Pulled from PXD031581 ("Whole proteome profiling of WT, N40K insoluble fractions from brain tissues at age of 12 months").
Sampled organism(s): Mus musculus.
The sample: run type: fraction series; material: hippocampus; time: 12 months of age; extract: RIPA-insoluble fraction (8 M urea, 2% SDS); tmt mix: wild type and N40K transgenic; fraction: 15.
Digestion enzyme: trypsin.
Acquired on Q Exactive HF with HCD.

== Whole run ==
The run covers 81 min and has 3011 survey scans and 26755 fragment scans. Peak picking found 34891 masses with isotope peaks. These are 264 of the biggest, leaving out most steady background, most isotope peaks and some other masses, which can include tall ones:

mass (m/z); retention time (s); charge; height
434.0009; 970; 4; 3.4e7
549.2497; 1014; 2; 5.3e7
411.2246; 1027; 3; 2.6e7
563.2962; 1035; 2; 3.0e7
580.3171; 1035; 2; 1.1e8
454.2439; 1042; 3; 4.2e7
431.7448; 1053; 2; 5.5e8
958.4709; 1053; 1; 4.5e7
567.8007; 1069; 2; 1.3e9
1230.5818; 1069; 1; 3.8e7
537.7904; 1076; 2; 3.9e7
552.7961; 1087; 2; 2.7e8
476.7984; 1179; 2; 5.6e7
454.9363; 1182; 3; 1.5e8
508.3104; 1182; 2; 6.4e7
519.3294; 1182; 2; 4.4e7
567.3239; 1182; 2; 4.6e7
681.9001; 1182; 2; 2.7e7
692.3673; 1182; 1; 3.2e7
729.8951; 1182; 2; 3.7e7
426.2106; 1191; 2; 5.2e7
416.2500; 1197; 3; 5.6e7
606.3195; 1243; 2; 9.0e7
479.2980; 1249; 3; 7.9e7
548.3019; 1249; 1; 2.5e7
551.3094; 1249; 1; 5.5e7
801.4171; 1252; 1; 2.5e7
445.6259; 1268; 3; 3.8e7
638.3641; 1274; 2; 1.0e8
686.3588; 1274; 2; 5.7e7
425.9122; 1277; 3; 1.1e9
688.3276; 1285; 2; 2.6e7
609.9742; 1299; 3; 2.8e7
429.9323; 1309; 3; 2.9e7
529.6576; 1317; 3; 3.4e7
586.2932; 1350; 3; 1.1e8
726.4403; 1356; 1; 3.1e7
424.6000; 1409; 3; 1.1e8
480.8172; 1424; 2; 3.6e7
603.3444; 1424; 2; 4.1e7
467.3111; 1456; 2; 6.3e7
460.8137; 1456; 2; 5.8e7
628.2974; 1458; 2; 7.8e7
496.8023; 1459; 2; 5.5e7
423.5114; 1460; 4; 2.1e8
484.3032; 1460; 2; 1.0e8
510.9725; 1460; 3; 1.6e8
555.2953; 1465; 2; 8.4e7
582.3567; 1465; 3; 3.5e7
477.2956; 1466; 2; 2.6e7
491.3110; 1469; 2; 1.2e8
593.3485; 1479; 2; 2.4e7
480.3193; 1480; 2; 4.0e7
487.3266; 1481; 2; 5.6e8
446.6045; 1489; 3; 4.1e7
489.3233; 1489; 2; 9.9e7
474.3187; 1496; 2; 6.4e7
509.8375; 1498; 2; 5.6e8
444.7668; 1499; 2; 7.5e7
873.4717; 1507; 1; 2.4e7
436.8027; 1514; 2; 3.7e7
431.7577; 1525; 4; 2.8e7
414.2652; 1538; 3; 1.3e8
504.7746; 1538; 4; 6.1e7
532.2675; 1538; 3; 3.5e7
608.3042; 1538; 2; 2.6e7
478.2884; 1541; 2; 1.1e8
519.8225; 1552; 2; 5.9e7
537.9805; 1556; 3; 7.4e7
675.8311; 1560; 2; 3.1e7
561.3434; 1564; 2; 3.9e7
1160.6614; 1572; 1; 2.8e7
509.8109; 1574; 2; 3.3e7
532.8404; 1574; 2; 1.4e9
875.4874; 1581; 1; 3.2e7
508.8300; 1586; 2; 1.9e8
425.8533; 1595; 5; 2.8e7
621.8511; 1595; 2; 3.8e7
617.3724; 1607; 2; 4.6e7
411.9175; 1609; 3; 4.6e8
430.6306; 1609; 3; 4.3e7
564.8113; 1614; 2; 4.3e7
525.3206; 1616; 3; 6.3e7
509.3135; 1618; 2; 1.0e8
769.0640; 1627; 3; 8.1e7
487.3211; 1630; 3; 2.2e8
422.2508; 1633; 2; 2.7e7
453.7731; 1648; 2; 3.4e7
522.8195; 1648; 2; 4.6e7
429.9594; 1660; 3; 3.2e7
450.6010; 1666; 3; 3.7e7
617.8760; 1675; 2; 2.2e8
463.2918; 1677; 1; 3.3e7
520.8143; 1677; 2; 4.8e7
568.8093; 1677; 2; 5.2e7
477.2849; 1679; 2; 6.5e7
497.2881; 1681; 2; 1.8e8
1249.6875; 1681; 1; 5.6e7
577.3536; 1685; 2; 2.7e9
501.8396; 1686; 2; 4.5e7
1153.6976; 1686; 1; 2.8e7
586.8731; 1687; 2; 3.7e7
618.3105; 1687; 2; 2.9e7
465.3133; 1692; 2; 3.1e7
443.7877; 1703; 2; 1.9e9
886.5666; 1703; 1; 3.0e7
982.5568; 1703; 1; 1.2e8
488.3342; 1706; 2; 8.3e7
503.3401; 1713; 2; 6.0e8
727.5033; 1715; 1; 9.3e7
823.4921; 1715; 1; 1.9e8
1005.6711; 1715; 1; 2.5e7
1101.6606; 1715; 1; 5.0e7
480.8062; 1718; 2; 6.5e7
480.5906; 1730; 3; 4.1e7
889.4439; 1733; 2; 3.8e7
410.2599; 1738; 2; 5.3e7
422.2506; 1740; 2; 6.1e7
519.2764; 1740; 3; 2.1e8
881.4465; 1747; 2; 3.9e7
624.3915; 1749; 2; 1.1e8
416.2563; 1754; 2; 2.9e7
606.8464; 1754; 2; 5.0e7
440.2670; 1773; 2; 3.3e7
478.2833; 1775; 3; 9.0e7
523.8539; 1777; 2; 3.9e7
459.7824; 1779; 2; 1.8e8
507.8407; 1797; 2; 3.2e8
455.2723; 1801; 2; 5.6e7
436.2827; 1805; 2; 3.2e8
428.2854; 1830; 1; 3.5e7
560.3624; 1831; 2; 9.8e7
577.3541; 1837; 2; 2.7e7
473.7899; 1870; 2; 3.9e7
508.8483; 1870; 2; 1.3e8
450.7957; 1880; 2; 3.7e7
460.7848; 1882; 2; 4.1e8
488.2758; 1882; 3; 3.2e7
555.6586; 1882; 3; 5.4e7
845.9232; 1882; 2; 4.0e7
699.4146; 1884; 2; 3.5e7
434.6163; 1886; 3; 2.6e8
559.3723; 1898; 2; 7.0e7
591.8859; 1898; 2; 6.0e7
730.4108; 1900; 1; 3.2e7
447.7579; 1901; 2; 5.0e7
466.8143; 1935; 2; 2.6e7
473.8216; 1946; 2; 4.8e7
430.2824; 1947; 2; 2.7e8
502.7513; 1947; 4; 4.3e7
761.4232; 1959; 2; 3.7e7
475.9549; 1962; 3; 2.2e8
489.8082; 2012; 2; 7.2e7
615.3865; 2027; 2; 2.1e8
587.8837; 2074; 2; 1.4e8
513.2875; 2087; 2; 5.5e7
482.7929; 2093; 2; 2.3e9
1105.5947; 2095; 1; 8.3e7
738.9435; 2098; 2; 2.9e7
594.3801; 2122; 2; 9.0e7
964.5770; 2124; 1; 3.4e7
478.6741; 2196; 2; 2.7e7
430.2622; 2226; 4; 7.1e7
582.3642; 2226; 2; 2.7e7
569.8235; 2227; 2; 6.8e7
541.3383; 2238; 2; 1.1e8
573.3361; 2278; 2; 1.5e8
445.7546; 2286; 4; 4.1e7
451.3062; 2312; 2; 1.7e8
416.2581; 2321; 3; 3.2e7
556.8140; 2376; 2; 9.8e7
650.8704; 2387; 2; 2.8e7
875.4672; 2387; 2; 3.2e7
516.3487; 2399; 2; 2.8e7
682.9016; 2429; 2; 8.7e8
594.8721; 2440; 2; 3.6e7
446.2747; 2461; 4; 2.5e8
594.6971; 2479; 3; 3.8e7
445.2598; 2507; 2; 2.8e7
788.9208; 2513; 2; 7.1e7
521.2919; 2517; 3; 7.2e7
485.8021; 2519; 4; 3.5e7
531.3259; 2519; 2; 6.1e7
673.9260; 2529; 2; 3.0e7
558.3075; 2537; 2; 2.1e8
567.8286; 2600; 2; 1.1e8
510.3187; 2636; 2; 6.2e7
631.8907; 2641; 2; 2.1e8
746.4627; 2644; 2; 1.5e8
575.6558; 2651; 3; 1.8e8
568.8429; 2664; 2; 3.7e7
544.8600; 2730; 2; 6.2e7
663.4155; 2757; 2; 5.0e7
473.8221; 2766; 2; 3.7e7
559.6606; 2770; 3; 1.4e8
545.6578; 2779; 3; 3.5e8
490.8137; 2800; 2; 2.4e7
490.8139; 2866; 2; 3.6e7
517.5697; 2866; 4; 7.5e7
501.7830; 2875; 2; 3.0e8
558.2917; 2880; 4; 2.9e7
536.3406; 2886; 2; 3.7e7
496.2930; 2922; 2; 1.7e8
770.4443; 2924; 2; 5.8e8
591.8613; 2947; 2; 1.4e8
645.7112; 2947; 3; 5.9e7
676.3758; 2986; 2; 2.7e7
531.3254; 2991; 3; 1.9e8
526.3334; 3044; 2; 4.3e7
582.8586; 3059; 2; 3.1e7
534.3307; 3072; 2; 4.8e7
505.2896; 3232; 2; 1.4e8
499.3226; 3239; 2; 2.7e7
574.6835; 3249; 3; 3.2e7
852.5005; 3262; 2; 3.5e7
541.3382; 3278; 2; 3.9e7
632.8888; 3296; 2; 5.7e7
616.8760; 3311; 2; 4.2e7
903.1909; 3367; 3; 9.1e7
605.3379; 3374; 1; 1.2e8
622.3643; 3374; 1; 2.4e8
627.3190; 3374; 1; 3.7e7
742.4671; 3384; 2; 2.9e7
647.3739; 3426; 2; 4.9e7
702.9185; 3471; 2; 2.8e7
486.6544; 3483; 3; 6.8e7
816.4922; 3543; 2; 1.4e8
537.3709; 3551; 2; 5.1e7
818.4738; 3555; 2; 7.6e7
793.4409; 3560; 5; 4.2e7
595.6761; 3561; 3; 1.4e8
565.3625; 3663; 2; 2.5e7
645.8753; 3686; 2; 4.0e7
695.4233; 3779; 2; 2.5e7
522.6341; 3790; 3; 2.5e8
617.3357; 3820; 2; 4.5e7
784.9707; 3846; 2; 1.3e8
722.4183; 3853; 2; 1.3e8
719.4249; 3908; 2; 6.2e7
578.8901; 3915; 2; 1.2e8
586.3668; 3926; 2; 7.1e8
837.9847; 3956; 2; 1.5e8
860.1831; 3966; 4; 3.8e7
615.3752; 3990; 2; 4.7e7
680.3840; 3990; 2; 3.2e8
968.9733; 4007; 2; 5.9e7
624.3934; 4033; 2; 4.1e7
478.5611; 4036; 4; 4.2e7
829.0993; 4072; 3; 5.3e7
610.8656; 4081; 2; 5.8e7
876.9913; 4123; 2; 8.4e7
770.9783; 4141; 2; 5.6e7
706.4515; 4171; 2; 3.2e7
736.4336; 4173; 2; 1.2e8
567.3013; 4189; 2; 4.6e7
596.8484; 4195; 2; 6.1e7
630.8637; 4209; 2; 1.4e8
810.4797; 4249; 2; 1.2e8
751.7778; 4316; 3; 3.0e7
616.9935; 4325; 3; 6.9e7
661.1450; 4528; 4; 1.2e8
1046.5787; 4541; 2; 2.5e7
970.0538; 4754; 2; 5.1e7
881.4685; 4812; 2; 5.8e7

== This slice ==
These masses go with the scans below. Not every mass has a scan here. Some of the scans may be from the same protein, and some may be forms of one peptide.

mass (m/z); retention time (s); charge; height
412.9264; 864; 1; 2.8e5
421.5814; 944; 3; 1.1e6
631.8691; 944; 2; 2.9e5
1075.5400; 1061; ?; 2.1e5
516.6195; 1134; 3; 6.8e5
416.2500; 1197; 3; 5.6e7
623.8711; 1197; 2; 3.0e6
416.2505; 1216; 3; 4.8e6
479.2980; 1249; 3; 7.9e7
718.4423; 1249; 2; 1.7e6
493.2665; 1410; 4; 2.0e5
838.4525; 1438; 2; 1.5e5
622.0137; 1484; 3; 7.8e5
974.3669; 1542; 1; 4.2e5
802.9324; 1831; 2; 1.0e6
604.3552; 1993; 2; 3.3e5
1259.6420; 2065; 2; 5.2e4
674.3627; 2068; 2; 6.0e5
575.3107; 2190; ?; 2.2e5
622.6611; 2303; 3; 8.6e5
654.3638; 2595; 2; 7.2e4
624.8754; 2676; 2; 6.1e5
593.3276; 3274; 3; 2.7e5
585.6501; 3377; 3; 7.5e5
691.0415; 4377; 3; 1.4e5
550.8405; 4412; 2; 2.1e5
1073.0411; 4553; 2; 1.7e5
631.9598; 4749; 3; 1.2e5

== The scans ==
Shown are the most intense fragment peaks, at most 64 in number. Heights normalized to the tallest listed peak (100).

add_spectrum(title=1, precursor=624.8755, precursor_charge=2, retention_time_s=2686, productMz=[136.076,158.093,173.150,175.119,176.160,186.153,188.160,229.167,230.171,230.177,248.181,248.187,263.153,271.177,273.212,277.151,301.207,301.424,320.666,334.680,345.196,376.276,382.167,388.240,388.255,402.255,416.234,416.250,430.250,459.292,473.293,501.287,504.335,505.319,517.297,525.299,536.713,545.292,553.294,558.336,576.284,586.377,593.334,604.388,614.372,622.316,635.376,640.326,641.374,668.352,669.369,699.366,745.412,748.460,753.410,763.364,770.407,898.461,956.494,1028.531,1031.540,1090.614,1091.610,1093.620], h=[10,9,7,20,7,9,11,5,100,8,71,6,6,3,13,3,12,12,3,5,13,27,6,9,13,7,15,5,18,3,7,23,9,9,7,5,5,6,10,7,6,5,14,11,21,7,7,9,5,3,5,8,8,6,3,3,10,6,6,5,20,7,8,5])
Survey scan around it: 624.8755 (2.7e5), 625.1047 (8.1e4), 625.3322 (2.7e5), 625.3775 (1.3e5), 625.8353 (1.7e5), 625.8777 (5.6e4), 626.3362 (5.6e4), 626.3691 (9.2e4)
ID: [TMT6plex]-AEALMQK[TMT6plex]
Assignment confidence: 99%
Protein: Cholesin (Chlsn, Q9CXL3)
Fragment ions: {"tag ion": 230.171, "y1": 376.276, "b3": 501.287, "b4": 614.372, "b2": 430.250, "a1": 273.212, "b1": 301.207, "y2": 504.335, "b5": 745.412, "a2": 402.255, "y3": 635.376, "a3": 473.293, "y4": 748.460, "a4": 586.377}

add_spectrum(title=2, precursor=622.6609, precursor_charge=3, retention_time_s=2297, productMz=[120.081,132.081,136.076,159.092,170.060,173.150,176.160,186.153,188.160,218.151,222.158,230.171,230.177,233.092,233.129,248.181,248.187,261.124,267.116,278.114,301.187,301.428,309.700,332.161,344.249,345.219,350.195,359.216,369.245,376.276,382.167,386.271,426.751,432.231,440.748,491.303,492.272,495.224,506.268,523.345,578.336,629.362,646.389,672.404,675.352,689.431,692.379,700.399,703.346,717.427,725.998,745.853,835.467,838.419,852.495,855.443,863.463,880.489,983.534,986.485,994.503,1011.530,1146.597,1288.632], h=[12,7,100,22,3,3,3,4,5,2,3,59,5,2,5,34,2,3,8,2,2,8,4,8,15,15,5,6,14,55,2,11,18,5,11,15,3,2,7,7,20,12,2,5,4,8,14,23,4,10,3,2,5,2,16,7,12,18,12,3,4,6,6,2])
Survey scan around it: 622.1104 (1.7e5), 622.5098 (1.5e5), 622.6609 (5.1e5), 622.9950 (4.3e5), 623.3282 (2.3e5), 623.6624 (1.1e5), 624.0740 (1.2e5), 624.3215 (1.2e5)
ID: [TMT6plex]-RPYAYMYNSDK[TMT6plex]
Assignment confidence: 99%
Protein: Kinesin-like protein KIF1A (Kif1a, P33173)
Fragment ions: {"imm(Y)": 136.076, "tag ion": 230.171, "y1": 376.276, "b4-NH3": 700.399, "y3": 578.336, "b5": 880.489, "a5": 852.495, "y2": 491.303, "y4": 692.379, "a6": 983.534, "b5-NH3": 863.463, "b3-NH3": 629.362, "b1": 386.271, "b5^2+": 440.748, "b4": 717.427, "a4": 689.431, "int(PYA)": 332.161, "y5": 855.443, "b6^2+": 506.268, "b6": 1011.530, "b4^2+": 359.216, "b5-NH3^2+": 432.231, "int(PY-CO)": 233.129, "y4-NH3": 675.352, "b6-NH3": 994.503, "int(PY)": 261.124, "y6": 986.485, "int(PYAY)": 495.224, "b10^2+": 745.853, "y5-NH3": 838.419, "int(YN)": 278.114, "b3": 646.389, "b8": 1288.632}

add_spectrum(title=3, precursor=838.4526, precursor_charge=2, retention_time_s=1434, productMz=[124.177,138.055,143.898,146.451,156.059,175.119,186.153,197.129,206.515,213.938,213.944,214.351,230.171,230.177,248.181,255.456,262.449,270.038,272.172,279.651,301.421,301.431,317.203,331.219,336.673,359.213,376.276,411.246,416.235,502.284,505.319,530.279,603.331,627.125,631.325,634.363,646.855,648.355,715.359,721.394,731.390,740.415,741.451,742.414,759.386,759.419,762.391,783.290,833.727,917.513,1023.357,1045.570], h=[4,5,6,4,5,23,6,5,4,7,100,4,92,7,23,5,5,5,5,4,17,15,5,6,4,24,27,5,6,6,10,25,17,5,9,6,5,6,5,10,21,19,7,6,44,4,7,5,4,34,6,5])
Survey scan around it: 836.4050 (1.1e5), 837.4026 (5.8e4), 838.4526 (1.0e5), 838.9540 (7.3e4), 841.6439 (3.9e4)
ID: [TMT6plex]-EGNTQPVSEEK[TMT6plex]
Assignment confidence: 99%
Protein: ATPase family gene 2 protein homolog A (Afg2a, Q3UMC0)
Fragment ions: {"tag ion": 230.171, "b5": 759.386, "y6": 917.513, "y1": 376.276, "b3": 530.279, "b1": 359.213, "a5": 731.390, "a4": 603.331, "y4": 721.394, "y2": 505.319, "b4": 631.325, "y3": 634.363, "b2": 416.235, "a3": 502.284, "a1": 331.219, "y7": 1045.570}

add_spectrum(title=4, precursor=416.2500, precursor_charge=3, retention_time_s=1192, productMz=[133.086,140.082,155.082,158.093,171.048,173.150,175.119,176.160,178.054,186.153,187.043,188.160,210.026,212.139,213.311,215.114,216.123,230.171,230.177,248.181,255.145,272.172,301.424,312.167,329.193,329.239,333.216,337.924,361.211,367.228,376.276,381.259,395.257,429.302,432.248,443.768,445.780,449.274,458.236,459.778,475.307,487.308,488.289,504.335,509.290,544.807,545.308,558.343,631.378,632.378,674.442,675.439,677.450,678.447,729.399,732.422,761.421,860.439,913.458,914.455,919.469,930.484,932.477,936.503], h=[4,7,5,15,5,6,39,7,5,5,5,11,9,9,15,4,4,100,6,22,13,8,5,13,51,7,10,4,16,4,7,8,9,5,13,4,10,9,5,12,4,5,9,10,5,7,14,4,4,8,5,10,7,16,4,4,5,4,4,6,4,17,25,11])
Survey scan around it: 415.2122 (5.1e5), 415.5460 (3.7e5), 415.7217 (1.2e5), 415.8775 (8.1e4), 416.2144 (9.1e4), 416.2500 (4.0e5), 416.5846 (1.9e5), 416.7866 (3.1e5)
ID: [TMT6plex]-MAK[TMT6plex]EGPR
Assignment confidence: 99%
Protein: Myelin-associated oligodendrocyte basic protein (Mobp, Q9D2P8)
Fragment ions: {"tag ion": 230.171, "y3": 329.193, "y1": 175.119, "b1": 361.211, "y1-NH3": 158.093, "y2-NH3": 255.145, "b2": 432.248, "y3-NH3": 312.167, "b4^2+": 459.778, "a1": 333.216, "b3^2+": 395.257, "b5^2+": 488.289, "y2": 272.172, "y4": 458.236, "y6^2+": 443.768, "int(AK[TMT6plex]E)": 558.343}

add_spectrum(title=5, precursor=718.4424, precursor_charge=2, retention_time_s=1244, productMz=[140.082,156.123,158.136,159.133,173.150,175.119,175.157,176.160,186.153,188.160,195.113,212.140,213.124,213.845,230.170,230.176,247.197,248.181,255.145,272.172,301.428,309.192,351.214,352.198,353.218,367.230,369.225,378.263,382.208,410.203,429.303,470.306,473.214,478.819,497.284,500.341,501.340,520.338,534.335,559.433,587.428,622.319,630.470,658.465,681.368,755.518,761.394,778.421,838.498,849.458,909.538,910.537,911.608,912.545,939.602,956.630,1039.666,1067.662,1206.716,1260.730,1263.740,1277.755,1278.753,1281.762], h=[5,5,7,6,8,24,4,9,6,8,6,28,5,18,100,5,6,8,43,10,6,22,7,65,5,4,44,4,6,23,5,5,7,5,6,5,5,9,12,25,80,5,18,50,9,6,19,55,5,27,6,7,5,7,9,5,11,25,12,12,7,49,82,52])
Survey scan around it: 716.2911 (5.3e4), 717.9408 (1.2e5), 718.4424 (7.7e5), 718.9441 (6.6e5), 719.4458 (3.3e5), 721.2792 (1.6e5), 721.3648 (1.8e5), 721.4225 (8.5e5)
ID: [TMT6plex]-K[TMT6plex]APPSQPPR
Assignment confidence: 99%
Protein: Contactin-1 (Cntn1, P12960)
Fragment ions: {"tag ion": 230.170, "b1": 587.428, "y3-NH3": 352.198, "y7": 778.421, "b2": 658.465, "y3": 369.225, "y2-NH3": 255.145, "y8": 849.458, "a1": 559.433, "b6": 1067.662, "y1": 175.119, "int(PPSQ)": 410.203, "y7-NH3": 761.394, "a2": 630.470, "b6^2+": 534.335, "a6": 1039.666, "y2": 272.172, "b5": 939.602, "y6": 681.368, "y3-H2O": 351.214, "y4": 497.284, "int(PP)": 195.113, "b3": 755.518, "b5^2+": 470.306, "a5": 911.608}

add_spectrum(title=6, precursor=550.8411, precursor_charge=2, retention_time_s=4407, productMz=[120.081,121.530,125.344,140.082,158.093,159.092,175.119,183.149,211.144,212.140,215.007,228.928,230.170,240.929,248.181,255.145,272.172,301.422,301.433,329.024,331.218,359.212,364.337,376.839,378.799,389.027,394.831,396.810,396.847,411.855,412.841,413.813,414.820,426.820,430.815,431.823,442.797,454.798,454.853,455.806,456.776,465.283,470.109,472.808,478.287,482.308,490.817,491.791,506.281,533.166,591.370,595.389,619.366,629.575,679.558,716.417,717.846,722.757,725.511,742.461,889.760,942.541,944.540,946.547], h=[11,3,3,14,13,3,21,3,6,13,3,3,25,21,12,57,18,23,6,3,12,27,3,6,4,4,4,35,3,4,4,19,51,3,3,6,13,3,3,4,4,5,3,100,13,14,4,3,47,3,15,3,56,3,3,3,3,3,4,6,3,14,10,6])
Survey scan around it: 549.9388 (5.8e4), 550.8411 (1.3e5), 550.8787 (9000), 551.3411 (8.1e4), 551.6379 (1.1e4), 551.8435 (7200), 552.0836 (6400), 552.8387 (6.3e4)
ID: [TMT6plex]-EFIPLPR
Assignment confidence: 99%
Protein: Nucleolar pre-ribosomal-associated protein 1 (Urb1, Q571H0)
Fragment ions: {"y2-NH3": 255.145, "b3": 619.366, "b2": 506.281, "b1": 359.212, "tag ion": 230.170, "y1": 175.119, "y2": 272.172, "a3": 591.370, "y4": 482.308, "y1-NH3": 158.093, "a2": 478.287, "a1": 331.218, "imm(F)": 120.081, "int(IP)": 211.144, "y6": 742.461, "y4-NH3": 465.283, "int(IP-CO)": 183.149, "b4": 716.417, "y5": 595.389}

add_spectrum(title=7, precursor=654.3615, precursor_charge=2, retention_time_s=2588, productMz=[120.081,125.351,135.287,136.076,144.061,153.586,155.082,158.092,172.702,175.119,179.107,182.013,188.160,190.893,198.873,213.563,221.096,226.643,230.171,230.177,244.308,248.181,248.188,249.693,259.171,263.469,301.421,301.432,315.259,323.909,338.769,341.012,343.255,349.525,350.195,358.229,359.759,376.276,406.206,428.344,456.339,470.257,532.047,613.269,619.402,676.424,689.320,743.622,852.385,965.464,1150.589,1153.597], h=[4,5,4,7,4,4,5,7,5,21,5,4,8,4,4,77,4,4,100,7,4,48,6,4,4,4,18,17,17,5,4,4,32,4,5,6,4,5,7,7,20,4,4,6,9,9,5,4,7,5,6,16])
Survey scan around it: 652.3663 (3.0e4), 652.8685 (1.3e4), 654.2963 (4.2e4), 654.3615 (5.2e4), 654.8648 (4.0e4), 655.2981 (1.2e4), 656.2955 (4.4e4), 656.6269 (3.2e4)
ID: [TMT6plex]-LLYGPESSGR
Assignment confidence: 99%
Protein: Nucleolar pre-ribosomal-associated protein 1 (Urb1, Q571H0)
Fragment ions: {"tag ion": 230.171, "b1": 343.255, "y1": 175.119, "b2": 456.339, "a1": 315.259, "b3": 619.402, "b4": 676.424, "y1-NH3": 158.092, "y4": 406.206, "imm(Y)": 136.076, "a2": 428.344, "y8": 852.385, "y7": 689.320, "y9": 965.464}

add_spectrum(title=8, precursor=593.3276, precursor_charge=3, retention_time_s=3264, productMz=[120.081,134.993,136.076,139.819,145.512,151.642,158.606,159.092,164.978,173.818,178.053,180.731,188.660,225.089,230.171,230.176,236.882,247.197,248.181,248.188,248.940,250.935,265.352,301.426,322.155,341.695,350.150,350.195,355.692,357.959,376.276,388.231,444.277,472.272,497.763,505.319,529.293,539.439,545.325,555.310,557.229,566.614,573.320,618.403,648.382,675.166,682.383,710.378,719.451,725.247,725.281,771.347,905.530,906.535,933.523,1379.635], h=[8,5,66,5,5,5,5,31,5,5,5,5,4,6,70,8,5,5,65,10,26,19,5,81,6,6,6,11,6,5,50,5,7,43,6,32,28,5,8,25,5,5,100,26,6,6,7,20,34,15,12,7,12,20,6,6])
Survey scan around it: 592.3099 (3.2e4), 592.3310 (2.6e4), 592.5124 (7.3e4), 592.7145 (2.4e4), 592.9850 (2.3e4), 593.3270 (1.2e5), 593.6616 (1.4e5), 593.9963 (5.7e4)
ID: [TMT6plex]-NGATHYWTLEK[TMT6plex]
Assignment confidence: 99%
Protein: Kinesin-like protein KIF1A (Kif1a, P33173)
Fragment ions: {"b4": 573.320, "tag ion": 230.171, "imm(Y)": 136.076, "y1": 376.276, "b3": 472.272, "y4": 719.451, "y2": 505.319, "imm(W)": 159.092, "y3": 618.403, "b4-H2O": 555.310, "b5": 710.378, "y5": 905.530, "a4": 545.325, "a3": 444.277, "a5": 682.383, "int(YW-CO)": 322.155, "int(YW)": 350.150, "b5^2+": 355.692}

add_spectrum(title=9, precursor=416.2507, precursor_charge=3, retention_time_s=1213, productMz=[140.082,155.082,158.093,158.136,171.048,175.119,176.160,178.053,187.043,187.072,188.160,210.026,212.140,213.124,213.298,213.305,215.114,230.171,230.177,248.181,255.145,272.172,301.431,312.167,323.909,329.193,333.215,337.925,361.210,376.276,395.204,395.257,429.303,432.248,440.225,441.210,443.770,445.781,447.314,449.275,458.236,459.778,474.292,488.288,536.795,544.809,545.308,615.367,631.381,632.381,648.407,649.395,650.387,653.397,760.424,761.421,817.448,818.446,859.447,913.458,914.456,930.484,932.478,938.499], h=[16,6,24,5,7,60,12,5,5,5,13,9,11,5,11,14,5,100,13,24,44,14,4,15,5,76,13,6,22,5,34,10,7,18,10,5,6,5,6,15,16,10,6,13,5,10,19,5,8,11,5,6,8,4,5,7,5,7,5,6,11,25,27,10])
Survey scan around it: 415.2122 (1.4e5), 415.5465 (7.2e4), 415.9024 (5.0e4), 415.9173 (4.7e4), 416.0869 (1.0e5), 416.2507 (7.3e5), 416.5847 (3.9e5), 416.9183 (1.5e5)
The same precursor as scan 4 and at about the same time. Recurring here: scan 4's b3^2+, b4^2+, b5^2+, y1, y2, y3, y4 and y6^2+.
ID: [TMT6plex]-MAK[TMT6plex]EGPR
Assignment confidence: 99%
Protein: Myelin-associated oligodendrocyte basic protein (Mobp, Q9D2P8)
Fragment ions: {"tag ion": 230.171, "y3": 329.193, "y1": 175.119, "y2-NH3": 255.145, "y1-NH3": 158.093, "b1": 361.210, "b2": 432.248, "y4": 458.236, "y3-NH3": 312.167, "y2": 272.172, "a1": 333.215, "b5^2+": 488.288, "y4-H2O": 440.225, "b3^2+": 395.257, "b4^2+": 459.778, "y6^2+": 443.770, "int(AK[TMT6plex]EG)": 615.367, "y4-NH3": 441.210}

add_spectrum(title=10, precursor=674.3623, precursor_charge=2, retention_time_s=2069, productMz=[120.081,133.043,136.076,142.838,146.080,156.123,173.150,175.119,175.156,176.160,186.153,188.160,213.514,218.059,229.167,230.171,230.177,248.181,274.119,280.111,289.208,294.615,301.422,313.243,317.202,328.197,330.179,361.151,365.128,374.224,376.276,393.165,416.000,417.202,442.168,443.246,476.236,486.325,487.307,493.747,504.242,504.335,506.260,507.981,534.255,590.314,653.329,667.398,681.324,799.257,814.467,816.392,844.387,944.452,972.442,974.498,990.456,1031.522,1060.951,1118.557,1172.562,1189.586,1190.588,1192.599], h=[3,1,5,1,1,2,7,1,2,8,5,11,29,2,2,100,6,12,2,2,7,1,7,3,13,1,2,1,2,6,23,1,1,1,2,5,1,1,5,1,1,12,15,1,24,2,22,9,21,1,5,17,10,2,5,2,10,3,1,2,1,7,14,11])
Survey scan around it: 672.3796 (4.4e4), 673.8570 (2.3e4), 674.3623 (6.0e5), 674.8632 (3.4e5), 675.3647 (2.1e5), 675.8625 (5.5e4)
ID: [TMT6plex]-SGC[Carbamidomethyl]FYQK[TMT6plex]
Assignment confidence: 99%
Protein: Myelin-associated oligodendrocyte basic protein (Mobp, Q9D2P8)
Fragment ions: {"tag ion": 230.171, "b3": 534.255, "y1": 376.276, "a4": 653.329, "b4": 681.324, "a5": 816.392, "a3": 506.260, "b1": 317.202, "y2": 504.335, "b5": 844.387, "y3": 667.398, "a1": 289.208, "b2": 374.224, "b6": 972.442, "imm(Y)": 136.076, "y2-NH3": 487.307, "y4": 814.467, "imm(F)": 120.081, "y6": 1031.522, "a6": 944.452, "y5": 974.498, "int(GC[Carbamidomethyl]F)": 365.128, "imm(C(cam))": 133.043, "y2-H2O": 486.325}

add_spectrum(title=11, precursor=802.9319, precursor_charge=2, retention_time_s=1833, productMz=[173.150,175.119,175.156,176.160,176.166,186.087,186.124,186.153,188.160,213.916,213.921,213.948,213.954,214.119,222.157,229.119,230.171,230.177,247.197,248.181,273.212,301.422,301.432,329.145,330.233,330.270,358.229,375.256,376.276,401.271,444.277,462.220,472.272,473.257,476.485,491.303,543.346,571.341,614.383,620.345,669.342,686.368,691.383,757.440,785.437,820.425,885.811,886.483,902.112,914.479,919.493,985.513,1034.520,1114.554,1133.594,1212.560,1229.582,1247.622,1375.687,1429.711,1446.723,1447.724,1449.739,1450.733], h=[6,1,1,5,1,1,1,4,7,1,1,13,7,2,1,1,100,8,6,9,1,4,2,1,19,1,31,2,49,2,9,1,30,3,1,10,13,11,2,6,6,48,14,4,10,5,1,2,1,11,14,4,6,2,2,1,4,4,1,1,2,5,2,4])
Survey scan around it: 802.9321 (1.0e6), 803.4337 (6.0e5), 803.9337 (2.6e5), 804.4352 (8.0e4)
ID: [TMT6plex]-QNVDVEAEDK[TMT6plex]
Assignment confidence: 99%
Protein: E3 ubiquitin-protein ligase MIB1 (Mib1, Q80SY4)
Fragment ions: {"tag ion": 230.171, "y1": 376.276, "b4": 686.368, "b1": 358.229, "b2": 472.272, "a1": 330.233, "y4": 691.383, "y6": 919.493, "a3": 543.346, "b6": 914.479, "b3": 571.341, "y2": 491.303, "b5": 785.437, "a2": 444.277, "y3": 620.345, "y7": 1034.520, "b4-NH3": 669.342, "y5": 820.425, "b9": 1229.582, "b7": 985.513, "y9": 1247.622, "a5": 757.440, "int(NV)": 214.119, "y8": 1133.594, "b8": 1114.554, "a6": 886.483, "int(NVD)": 329.145, "int(NV-CO)": 186.124, "int(VE)": 229.119, "b9-NH3": 1212.560}

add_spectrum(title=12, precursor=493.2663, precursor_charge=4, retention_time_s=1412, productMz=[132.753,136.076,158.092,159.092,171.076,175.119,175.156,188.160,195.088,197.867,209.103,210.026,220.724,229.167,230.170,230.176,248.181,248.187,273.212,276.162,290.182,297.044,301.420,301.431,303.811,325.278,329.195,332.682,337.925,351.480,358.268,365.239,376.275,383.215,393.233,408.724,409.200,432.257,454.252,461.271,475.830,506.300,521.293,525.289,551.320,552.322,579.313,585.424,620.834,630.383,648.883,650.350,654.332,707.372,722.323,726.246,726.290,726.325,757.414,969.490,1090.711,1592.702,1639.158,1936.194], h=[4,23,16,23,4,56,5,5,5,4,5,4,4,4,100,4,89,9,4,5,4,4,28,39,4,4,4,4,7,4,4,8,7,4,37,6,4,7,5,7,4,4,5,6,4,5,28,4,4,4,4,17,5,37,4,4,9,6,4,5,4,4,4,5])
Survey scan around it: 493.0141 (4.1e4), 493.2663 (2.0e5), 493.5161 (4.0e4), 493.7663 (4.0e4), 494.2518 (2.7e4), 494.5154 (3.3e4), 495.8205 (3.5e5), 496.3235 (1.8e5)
ID: [TMT6plex]-YWAGHDK[TMT6plex]EAAAHR
Assignment confidence: 99%
Protein: Contactin-1 (Cntn1, P12960)
Fragment ions: {"tag ion": 230.170, "y1": 175.119, "b4": 707.372, "b1": 393.233, "b2": 579.313, "imm(Y)": 136.076, "imm(W)": 159.092, "b3": 650.350, "y1-NH3": 158.092, "a1": 365.239, "y5": 525.289, "y4": 454.252, "y6": 654.332, "y7^2+": 506.300, "a2": 551.320, "y3": 383.215}

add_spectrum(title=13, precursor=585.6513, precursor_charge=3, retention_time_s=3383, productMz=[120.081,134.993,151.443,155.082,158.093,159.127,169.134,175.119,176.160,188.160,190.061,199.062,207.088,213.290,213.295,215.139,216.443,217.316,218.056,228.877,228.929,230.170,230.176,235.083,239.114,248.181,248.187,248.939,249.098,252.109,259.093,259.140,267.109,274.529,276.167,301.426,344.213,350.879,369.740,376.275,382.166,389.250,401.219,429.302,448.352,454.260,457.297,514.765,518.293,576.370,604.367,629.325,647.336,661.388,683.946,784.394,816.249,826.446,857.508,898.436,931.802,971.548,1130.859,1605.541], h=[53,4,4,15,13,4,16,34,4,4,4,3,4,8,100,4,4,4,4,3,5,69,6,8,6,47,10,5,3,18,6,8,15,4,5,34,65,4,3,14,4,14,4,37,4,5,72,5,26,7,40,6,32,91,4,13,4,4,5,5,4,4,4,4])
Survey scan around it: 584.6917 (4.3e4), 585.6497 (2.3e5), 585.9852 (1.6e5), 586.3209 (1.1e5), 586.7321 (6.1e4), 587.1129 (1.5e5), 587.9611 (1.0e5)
ID: [TMT6plex]-NLFGPVNHEELTR
Assignment confidence: 99%
Protein: Cyclin-dependent kinase inhibitor 1B (Cdkn1b, P46414)
Fragment ions: {"b4": 661.388, "b2": 457.297, "tag ion": 230.170, "b1": 344.213, "imm(F)": 120.081, "b3": 604.367, "a2": 429.302, "y1": 175.119, "y5": 647.336, "y4": 518.293, "int(NH)": 252.109, "int(HE)": 267.109, "int(GP)": 155.082, "y3": 389.250, "y6": 784.394, "y1-NH3": 158.093, "y2-NH3": 259.140, "a3": 576.370, "int(EE)": 259.093, "y5-H2O": 629.325, "int(HE-CO)": 239.114, "y7": 898.436, "y2": 276.167, "b6": 857.508, "b7": 971.548, "int(FGPV)": 401.219, "int(LT)": 215.139, "int(HE-H2O)": 249.098}

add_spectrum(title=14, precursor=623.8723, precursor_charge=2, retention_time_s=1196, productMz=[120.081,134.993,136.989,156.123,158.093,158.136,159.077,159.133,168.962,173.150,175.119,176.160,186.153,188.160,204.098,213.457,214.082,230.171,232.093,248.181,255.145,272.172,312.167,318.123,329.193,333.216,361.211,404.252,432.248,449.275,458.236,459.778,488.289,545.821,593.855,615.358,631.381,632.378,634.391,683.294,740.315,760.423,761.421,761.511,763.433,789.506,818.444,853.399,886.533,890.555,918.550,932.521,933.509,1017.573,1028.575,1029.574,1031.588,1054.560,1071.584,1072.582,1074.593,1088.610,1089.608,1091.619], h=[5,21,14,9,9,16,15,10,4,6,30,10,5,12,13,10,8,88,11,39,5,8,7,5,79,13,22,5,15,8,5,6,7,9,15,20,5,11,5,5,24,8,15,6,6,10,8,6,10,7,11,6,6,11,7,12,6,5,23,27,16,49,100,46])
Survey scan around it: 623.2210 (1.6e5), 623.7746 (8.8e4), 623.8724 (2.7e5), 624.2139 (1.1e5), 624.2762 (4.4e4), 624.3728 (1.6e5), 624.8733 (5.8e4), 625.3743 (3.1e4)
The same neutral mass as scan 9, in a different charge state and at about the same time. Recurring here: scan 9's b1, b2, b4^2+, b5^2+, y1, y2, y3 and y4.
ID: [TMT6plex]-MAK[TMT6plex]EGPR
Assignment confidence: 99%
Protein: Myelin-associated oligodendrocyte basic protein (Mobp, Q9D2P8)
Fragment ions: {"tag ion": 230.171, "y3": 329.193, "y1": 175.119, "b1": 361.211, "precursor-NH3^2+": 615.358, "b2": 432.248, "a1": 333.216, "b4": 918.550, "b3": 789.506, "y6": 886.533, "y1-NH3": 158.093, "y2": 272.172, "a4": 890.555, "y3-NH3": 312.167, "b5^2+": 488.289, "a3": 761.511, "b4^2+": 459.778, "y2-NH3": 255.145, "y4": 458.236, "a2": 404.252}

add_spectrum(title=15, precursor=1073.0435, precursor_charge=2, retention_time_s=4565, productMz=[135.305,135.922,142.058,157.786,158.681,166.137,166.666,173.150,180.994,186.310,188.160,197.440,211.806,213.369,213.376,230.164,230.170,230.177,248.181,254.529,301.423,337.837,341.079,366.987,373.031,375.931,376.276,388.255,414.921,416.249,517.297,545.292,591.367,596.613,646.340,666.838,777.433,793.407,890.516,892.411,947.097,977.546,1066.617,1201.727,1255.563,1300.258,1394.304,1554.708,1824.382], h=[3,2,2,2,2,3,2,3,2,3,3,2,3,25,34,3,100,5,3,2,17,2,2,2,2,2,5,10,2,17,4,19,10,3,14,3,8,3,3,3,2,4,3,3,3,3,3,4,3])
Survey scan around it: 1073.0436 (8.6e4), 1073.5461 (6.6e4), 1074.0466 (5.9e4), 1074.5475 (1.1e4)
ID: [TMT6plex]-WETFC[Carbamidomethyl]TNSLGETNK[TMT6plex]
Assignment confidence: 99%
Protein: Serine/threonine-protein phosphatase 6 regulatory subunit 3 (Ppp6r3, Q922D4)
Fragment ions: {"tag ion": 230.170, "b2": 545.292, "b1": 416.249, "b3": 646.340, "a1": 388.255, "y3": 591.367, "y5": 777.433, "y1": 376.276, "a2": 517.297, "b11": 1554.708, "y7": 977.546, "b4": 793.407, "b8": 1255.563, "y6": 890.516}

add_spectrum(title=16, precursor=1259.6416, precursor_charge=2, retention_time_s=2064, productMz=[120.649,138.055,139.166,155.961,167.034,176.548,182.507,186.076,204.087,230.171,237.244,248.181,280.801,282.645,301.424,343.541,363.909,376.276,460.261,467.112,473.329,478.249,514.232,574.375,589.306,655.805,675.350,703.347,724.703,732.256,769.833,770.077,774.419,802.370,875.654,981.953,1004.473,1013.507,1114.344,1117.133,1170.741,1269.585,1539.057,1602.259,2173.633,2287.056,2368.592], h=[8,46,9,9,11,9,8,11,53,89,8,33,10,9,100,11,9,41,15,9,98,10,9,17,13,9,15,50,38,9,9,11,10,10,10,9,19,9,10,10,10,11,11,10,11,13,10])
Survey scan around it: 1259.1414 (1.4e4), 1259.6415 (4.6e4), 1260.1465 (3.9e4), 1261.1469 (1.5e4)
ID: [TMT6plex]-TEENVSDGSPNAGTVEQTPK[TMT6plex]
Assignment confidence: 90%
Protein: Cyclin-dependent kinase inhibitor 1B (Cdkn1b, P46414)
Fragment ions: {"y2": 473.329, "tag ion": 230.171, "b4": 703.347, "y1": 376.276, "b7": 1004.473, "y3": 574.375, "a4": 675.350, "b2": 460.261, "b3": 589.306}

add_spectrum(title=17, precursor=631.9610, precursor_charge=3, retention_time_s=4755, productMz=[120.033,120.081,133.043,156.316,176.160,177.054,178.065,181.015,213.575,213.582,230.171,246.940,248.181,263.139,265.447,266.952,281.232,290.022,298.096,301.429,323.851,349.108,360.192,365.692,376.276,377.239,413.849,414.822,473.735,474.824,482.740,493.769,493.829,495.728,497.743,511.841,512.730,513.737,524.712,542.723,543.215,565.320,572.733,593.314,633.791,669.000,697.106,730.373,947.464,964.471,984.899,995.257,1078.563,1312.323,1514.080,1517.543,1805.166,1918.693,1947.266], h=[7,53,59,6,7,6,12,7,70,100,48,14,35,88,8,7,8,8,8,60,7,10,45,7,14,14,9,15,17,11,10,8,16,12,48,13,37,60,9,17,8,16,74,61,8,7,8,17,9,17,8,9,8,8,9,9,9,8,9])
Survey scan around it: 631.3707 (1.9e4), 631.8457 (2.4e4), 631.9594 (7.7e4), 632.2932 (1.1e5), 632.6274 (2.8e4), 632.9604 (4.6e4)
ID: [TMT6plex]-FSEHFSIHC[Carbamidomethyl]C[Carbamidomethyl]PPF
Assignment confidence: 99%
Protein: Myelin-associated oligodendrocyte basic protein (Mobp, Q9D2P8)
Fragment ions: {"y2": 263.139, "b3": 593.314, "imm(C(cam))": 133.043, "imm(F)": 120.081, "tag ion": 230.171, "y3": 360.192, "b4": 730.373, "b6": 964.471, "b6-H2O^2+": 473.735, "a3": 565.320, "b1": 377.239, "b6^2+": 482.740, "b4^2+": 365.692}

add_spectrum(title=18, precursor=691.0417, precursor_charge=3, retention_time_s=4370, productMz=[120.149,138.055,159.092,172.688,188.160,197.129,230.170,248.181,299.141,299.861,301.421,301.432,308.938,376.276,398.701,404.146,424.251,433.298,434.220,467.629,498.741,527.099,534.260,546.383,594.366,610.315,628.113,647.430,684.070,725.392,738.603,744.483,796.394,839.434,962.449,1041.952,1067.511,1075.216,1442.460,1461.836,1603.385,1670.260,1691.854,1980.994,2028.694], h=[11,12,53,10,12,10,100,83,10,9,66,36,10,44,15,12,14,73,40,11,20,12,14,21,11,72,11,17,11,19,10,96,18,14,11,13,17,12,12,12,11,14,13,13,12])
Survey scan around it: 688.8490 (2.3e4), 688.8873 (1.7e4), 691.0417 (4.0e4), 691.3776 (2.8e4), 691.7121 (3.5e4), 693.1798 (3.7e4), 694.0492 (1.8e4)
ID: [TMT6plex]-GHGEWAEAM[Oxidation]LPTLGK[TMT6plex]
Assignment confidence: 99%
Protein: E3 ubiquitin-protein ligase MIB1 (Mib1, Q80SY4)
Fragment ions: {"tag ion": 230.170, "y5": 744.483, "y2": 433.298, "b4": 610.315, "imm(W)": 159.092, "y1": 376.276, "b6^2+": 434.220, "y3": 546.383, "b7^2+": 498.741, "b5": 796.394, "y4": 647.430, "b8": 1067.511, "b5^2+": 398.701, "b2": 424.251, "b8^2+": 534.260}

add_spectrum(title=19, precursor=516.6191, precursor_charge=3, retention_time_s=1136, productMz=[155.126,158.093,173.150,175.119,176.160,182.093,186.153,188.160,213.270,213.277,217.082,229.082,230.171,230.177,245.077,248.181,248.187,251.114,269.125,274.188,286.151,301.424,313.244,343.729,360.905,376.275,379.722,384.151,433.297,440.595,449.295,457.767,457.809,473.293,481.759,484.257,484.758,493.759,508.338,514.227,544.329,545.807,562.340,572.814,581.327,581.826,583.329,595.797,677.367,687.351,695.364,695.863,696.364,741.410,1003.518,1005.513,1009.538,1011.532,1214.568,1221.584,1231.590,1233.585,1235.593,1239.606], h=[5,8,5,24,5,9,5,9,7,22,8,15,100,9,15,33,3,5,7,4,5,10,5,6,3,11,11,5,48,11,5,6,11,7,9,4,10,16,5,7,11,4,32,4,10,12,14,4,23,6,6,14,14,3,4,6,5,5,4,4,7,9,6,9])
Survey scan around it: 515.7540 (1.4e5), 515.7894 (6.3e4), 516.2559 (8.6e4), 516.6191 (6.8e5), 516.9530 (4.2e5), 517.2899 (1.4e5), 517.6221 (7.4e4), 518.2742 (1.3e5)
ID: [Acetyl]-ADERK[TMT6plex]DEGK[TMT6plex]
Assignment confidence: 85%
Alternative assignments: none of these [15%]
Protein: Microtubule-associated protein 2 (Map2, P20357)
Fragment ions: {"tag ion": 230.171, "y2": 433.297, "y3": 562.340, "y4": 677.367, "b6^2+": 493.759, "b2": 229.082, "y7^3+": 440.595, "y3-H2O": 544.329, "y1": 376.275, "b6-H2O^2+": 484.758, "b4": 514.227}

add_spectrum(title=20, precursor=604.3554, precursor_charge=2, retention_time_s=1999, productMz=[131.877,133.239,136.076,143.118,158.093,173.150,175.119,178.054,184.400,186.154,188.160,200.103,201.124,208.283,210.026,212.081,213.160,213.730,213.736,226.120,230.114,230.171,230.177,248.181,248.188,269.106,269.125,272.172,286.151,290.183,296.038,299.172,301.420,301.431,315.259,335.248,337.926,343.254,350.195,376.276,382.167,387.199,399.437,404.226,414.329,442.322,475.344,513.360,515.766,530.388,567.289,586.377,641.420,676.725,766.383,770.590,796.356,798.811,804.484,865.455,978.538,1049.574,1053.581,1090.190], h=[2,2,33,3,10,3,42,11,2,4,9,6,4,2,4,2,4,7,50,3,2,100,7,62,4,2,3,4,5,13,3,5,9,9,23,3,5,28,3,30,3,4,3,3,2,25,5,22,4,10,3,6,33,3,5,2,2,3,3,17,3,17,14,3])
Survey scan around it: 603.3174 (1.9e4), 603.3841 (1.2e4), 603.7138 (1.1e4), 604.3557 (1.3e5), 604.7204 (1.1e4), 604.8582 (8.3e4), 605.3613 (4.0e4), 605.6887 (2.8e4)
ID: [TMT6plex]-IVAQYTQR
Assignment confidence: 99%
Protein: Superkiller complex protein 3 (Skic3, F8VPK0)
Fragment ions: {"tag ion": 230.171, "y1": 175.119, "imm(Y)": 136.076, "b4": 641.420, "b1": 343.254, "b2": 442.322, "a1": 315.259, "b3": 513.360, "y7": 865.455, "y1-NH3": 158.093, "y6": 766.383, "int(VAQ)": 299.172, "y2-NH3": 286.151, "y3-NH3": 387.199, "y4": 567.289, "b5": 804.484, "y3": 404.226, "a2": 414.329}

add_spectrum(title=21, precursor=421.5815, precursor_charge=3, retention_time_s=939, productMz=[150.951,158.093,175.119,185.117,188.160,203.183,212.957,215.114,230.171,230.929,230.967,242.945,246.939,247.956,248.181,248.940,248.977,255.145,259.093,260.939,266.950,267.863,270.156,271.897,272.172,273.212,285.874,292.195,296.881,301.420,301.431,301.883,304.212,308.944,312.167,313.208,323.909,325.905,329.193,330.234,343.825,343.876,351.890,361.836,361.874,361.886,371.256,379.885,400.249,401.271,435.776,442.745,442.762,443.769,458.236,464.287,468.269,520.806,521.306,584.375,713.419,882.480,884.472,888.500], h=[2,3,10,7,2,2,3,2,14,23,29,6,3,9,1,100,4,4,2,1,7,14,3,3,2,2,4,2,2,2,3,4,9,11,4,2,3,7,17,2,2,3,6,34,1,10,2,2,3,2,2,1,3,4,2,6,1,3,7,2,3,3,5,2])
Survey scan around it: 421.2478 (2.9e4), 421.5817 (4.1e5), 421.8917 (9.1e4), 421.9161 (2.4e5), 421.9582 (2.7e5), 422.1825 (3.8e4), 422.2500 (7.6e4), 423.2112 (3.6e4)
Relative to scan 9, the neutral mass is about 15.99 Da heavier. Recurring here: scan 9's y1, y2, y3, y4 and y6^2+.
ID: [TMT6plex]-M[Oxidation]AK[TMT6plex]EGPR
Assignment confidence: 90%
Protein: Myelin-associated oligodendrocyte basic protein (Mobp, Q9D2P8)
Fragment ions: {"y3": 329.193, "tag ion": 230.171, "y1": 175.119, "y3-NH3": 312.167, "y2-NH3": 255.145, "y6^2+": 443.769, "precursor-CH4SO^3+": 400.249, "y1-NH3": 158.093, "y2": 272.172, "y4": 458.236}

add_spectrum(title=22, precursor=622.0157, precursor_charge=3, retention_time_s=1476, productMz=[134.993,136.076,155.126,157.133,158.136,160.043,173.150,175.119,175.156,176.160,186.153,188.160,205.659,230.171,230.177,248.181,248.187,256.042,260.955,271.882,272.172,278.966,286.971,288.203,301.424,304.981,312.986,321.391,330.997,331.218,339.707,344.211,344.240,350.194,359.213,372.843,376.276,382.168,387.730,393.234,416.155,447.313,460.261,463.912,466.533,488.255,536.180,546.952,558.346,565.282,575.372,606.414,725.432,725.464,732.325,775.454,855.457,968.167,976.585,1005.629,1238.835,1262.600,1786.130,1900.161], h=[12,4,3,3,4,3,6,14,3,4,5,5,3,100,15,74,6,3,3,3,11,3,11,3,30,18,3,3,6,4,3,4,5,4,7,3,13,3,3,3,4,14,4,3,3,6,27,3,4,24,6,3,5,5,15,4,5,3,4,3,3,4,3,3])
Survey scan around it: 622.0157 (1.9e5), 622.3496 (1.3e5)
ID: [TMT6plex]-EEEDK[TMT6plex]AEQAK[TMT6plex]
Assignment confidence: 90%
Protein: Microtubule-associated protein 2 (Map2, P20357)
Fragment ions: {"tag ion": 230.171, "b4": 732.325, "y2": 447.313, "y1": 376.276, "b1": 359.213, "y3": 575.372, "b2": 488.255, "y3-NH3": 558.346, "a2": 460.261, "a1": 331.218, "y5": 775.454}

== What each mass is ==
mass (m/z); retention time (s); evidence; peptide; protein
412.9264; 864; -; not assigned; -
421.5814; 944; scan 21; [TMT6plex]-M[Oxidation]AK[TMT6plex]EGPR; Mobp
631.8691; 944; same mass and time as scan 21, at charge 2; [TMT6plex]-M[Oxidation]AK[TMT6plex]EGPR; Mobp
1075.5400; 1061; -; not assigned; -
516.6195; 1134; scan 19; [Acetyl]-ADERK[TMT6plex]DEGK[TMT6plex]; Map2
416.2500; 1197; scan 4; [TMT6plex]-MAK[TMT6plex]EGPR; Mobp
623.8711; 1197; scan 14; [TMT6plex]-MAK[TMT6plex]EGPR; Mobp
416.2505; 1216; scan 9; [TMT6plex]-MAK[TMT6plex]EGPR; Mobp
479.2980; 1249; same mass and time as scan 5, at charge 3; [TMT6plex]-K[TMT6plex]APPSQPPR; Cntn1
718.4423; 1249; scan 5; [TMT6plex]-K[TMT6plex]APPSQPPR; Cntn1
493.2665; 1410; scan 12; [TMT6plex]-YWAGHDK[TMT6plex]EAAAHR; Cntn1
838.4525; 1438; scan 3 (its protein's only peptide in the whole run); [TMT6plex]-EGNTQPVSEEK[TMT6plex]; Afg2a (rests on one peptide)
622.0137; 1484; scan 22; [TMT6plex]-EEEDK[TMT6plex]AEQAK[TMT6plex]; Map2
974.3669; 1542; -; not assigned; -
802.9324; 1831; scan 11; [TMT6plex]-QNVDVEAEDK[TMT6plex]; Mib1
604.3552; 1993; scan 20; [TMT6plex]-IVAQYTQR; Skic3
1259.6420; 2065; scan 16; [TMT6plex]-TEENVSDGSPNAGTVEQTPK[TMT6plex]; Cdkn1b
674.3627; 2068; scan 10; [TMT6plex]-SGC[Carbamidomethyl]FYQK[TMT6plex]; Mobp
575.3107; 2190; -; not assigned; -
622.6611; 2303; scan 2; [TMT6plex]-RPYAYMYNSDK[TMT6plex]; Kif1a
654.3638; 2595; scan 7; [TMT6plex]-LLYGPESSGR; Urb1
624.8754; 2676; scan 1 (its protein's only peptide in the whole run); [TMT6plex]-AEALMQK[TMT6plex]; Chlsn (rests on one peptide)
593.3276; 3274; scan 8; [TMT6plex]-NGATHYWTLEK[TMT6plex]; Kif1a
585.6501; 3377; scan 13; [TMT6plex]-NLFGPVNHEELTR; Cdkn1b
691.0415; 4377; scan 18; [TMT6plex]-GHGEWAEAM[Oxidation]LPTLGK[TMT6plex]; Mib1
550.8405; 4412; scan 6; [TMT6plex]-EFIPLPR; Urb1
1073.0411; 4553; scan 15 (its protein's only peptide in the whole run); [TMT6plex]-WETFC[Carbamidomethyl]TNSLGETNK[TMT6plex]; Ppp6r3 (rests on one peptide)
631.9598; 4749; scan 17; [TMT6plex]-FSEHFSIHC[Carbamidomethyl]C[Carbamidomethyl]PPF; Mobp

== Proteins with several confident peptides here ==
- Scans 2 and 8: 2 peptides of Kinesin-like protein KIF1A (Kif1a, P33173). These scans cover residues 794-804 and 1606-1616 of its 1695 residues.
- Scans 4, 9, 10, 14, 17 and 21: 3 peptides of Myelin-associated oligodendrocyte basic protein (Mobp, Q9D2P8). These scans cover residues 5-11, 18-30 and 49-55 of its 170 residues.
- Scans 5 and 12: 2 peptides of Contactin-1 (Cntn1, P12960). These scans cover residues 846-858 and 904-912 of its 1020 residues.
- Scans 6 and 7: 2 peptides of Nucleolar pre-ribosomal-associated protein 1 (Urb1, Q571H0). These scans cover residues 415-421 and 1454-1463 of its 2274 residues.
- Scans 11 and 18: 2 peptides of E3 ubiquitin-protein ligase MIB1 (Mib1, Q80SY4). These scans cover residues 354-368 and 486-495 of its 1006 residues.
- Scans 13 and 16: 2 peptides of Cyclin-dependent kinase inhibitor 1B (Cdkn1b, P46414). These scans cover residues 31-43 and 170-189 of its 197 residues.
- Scans 19 and 22: 2 peptides of Microtubule-associated protein 2 (Map2, P20357). These scans cover residues 2-10 and 766-775 of its 1828 residues.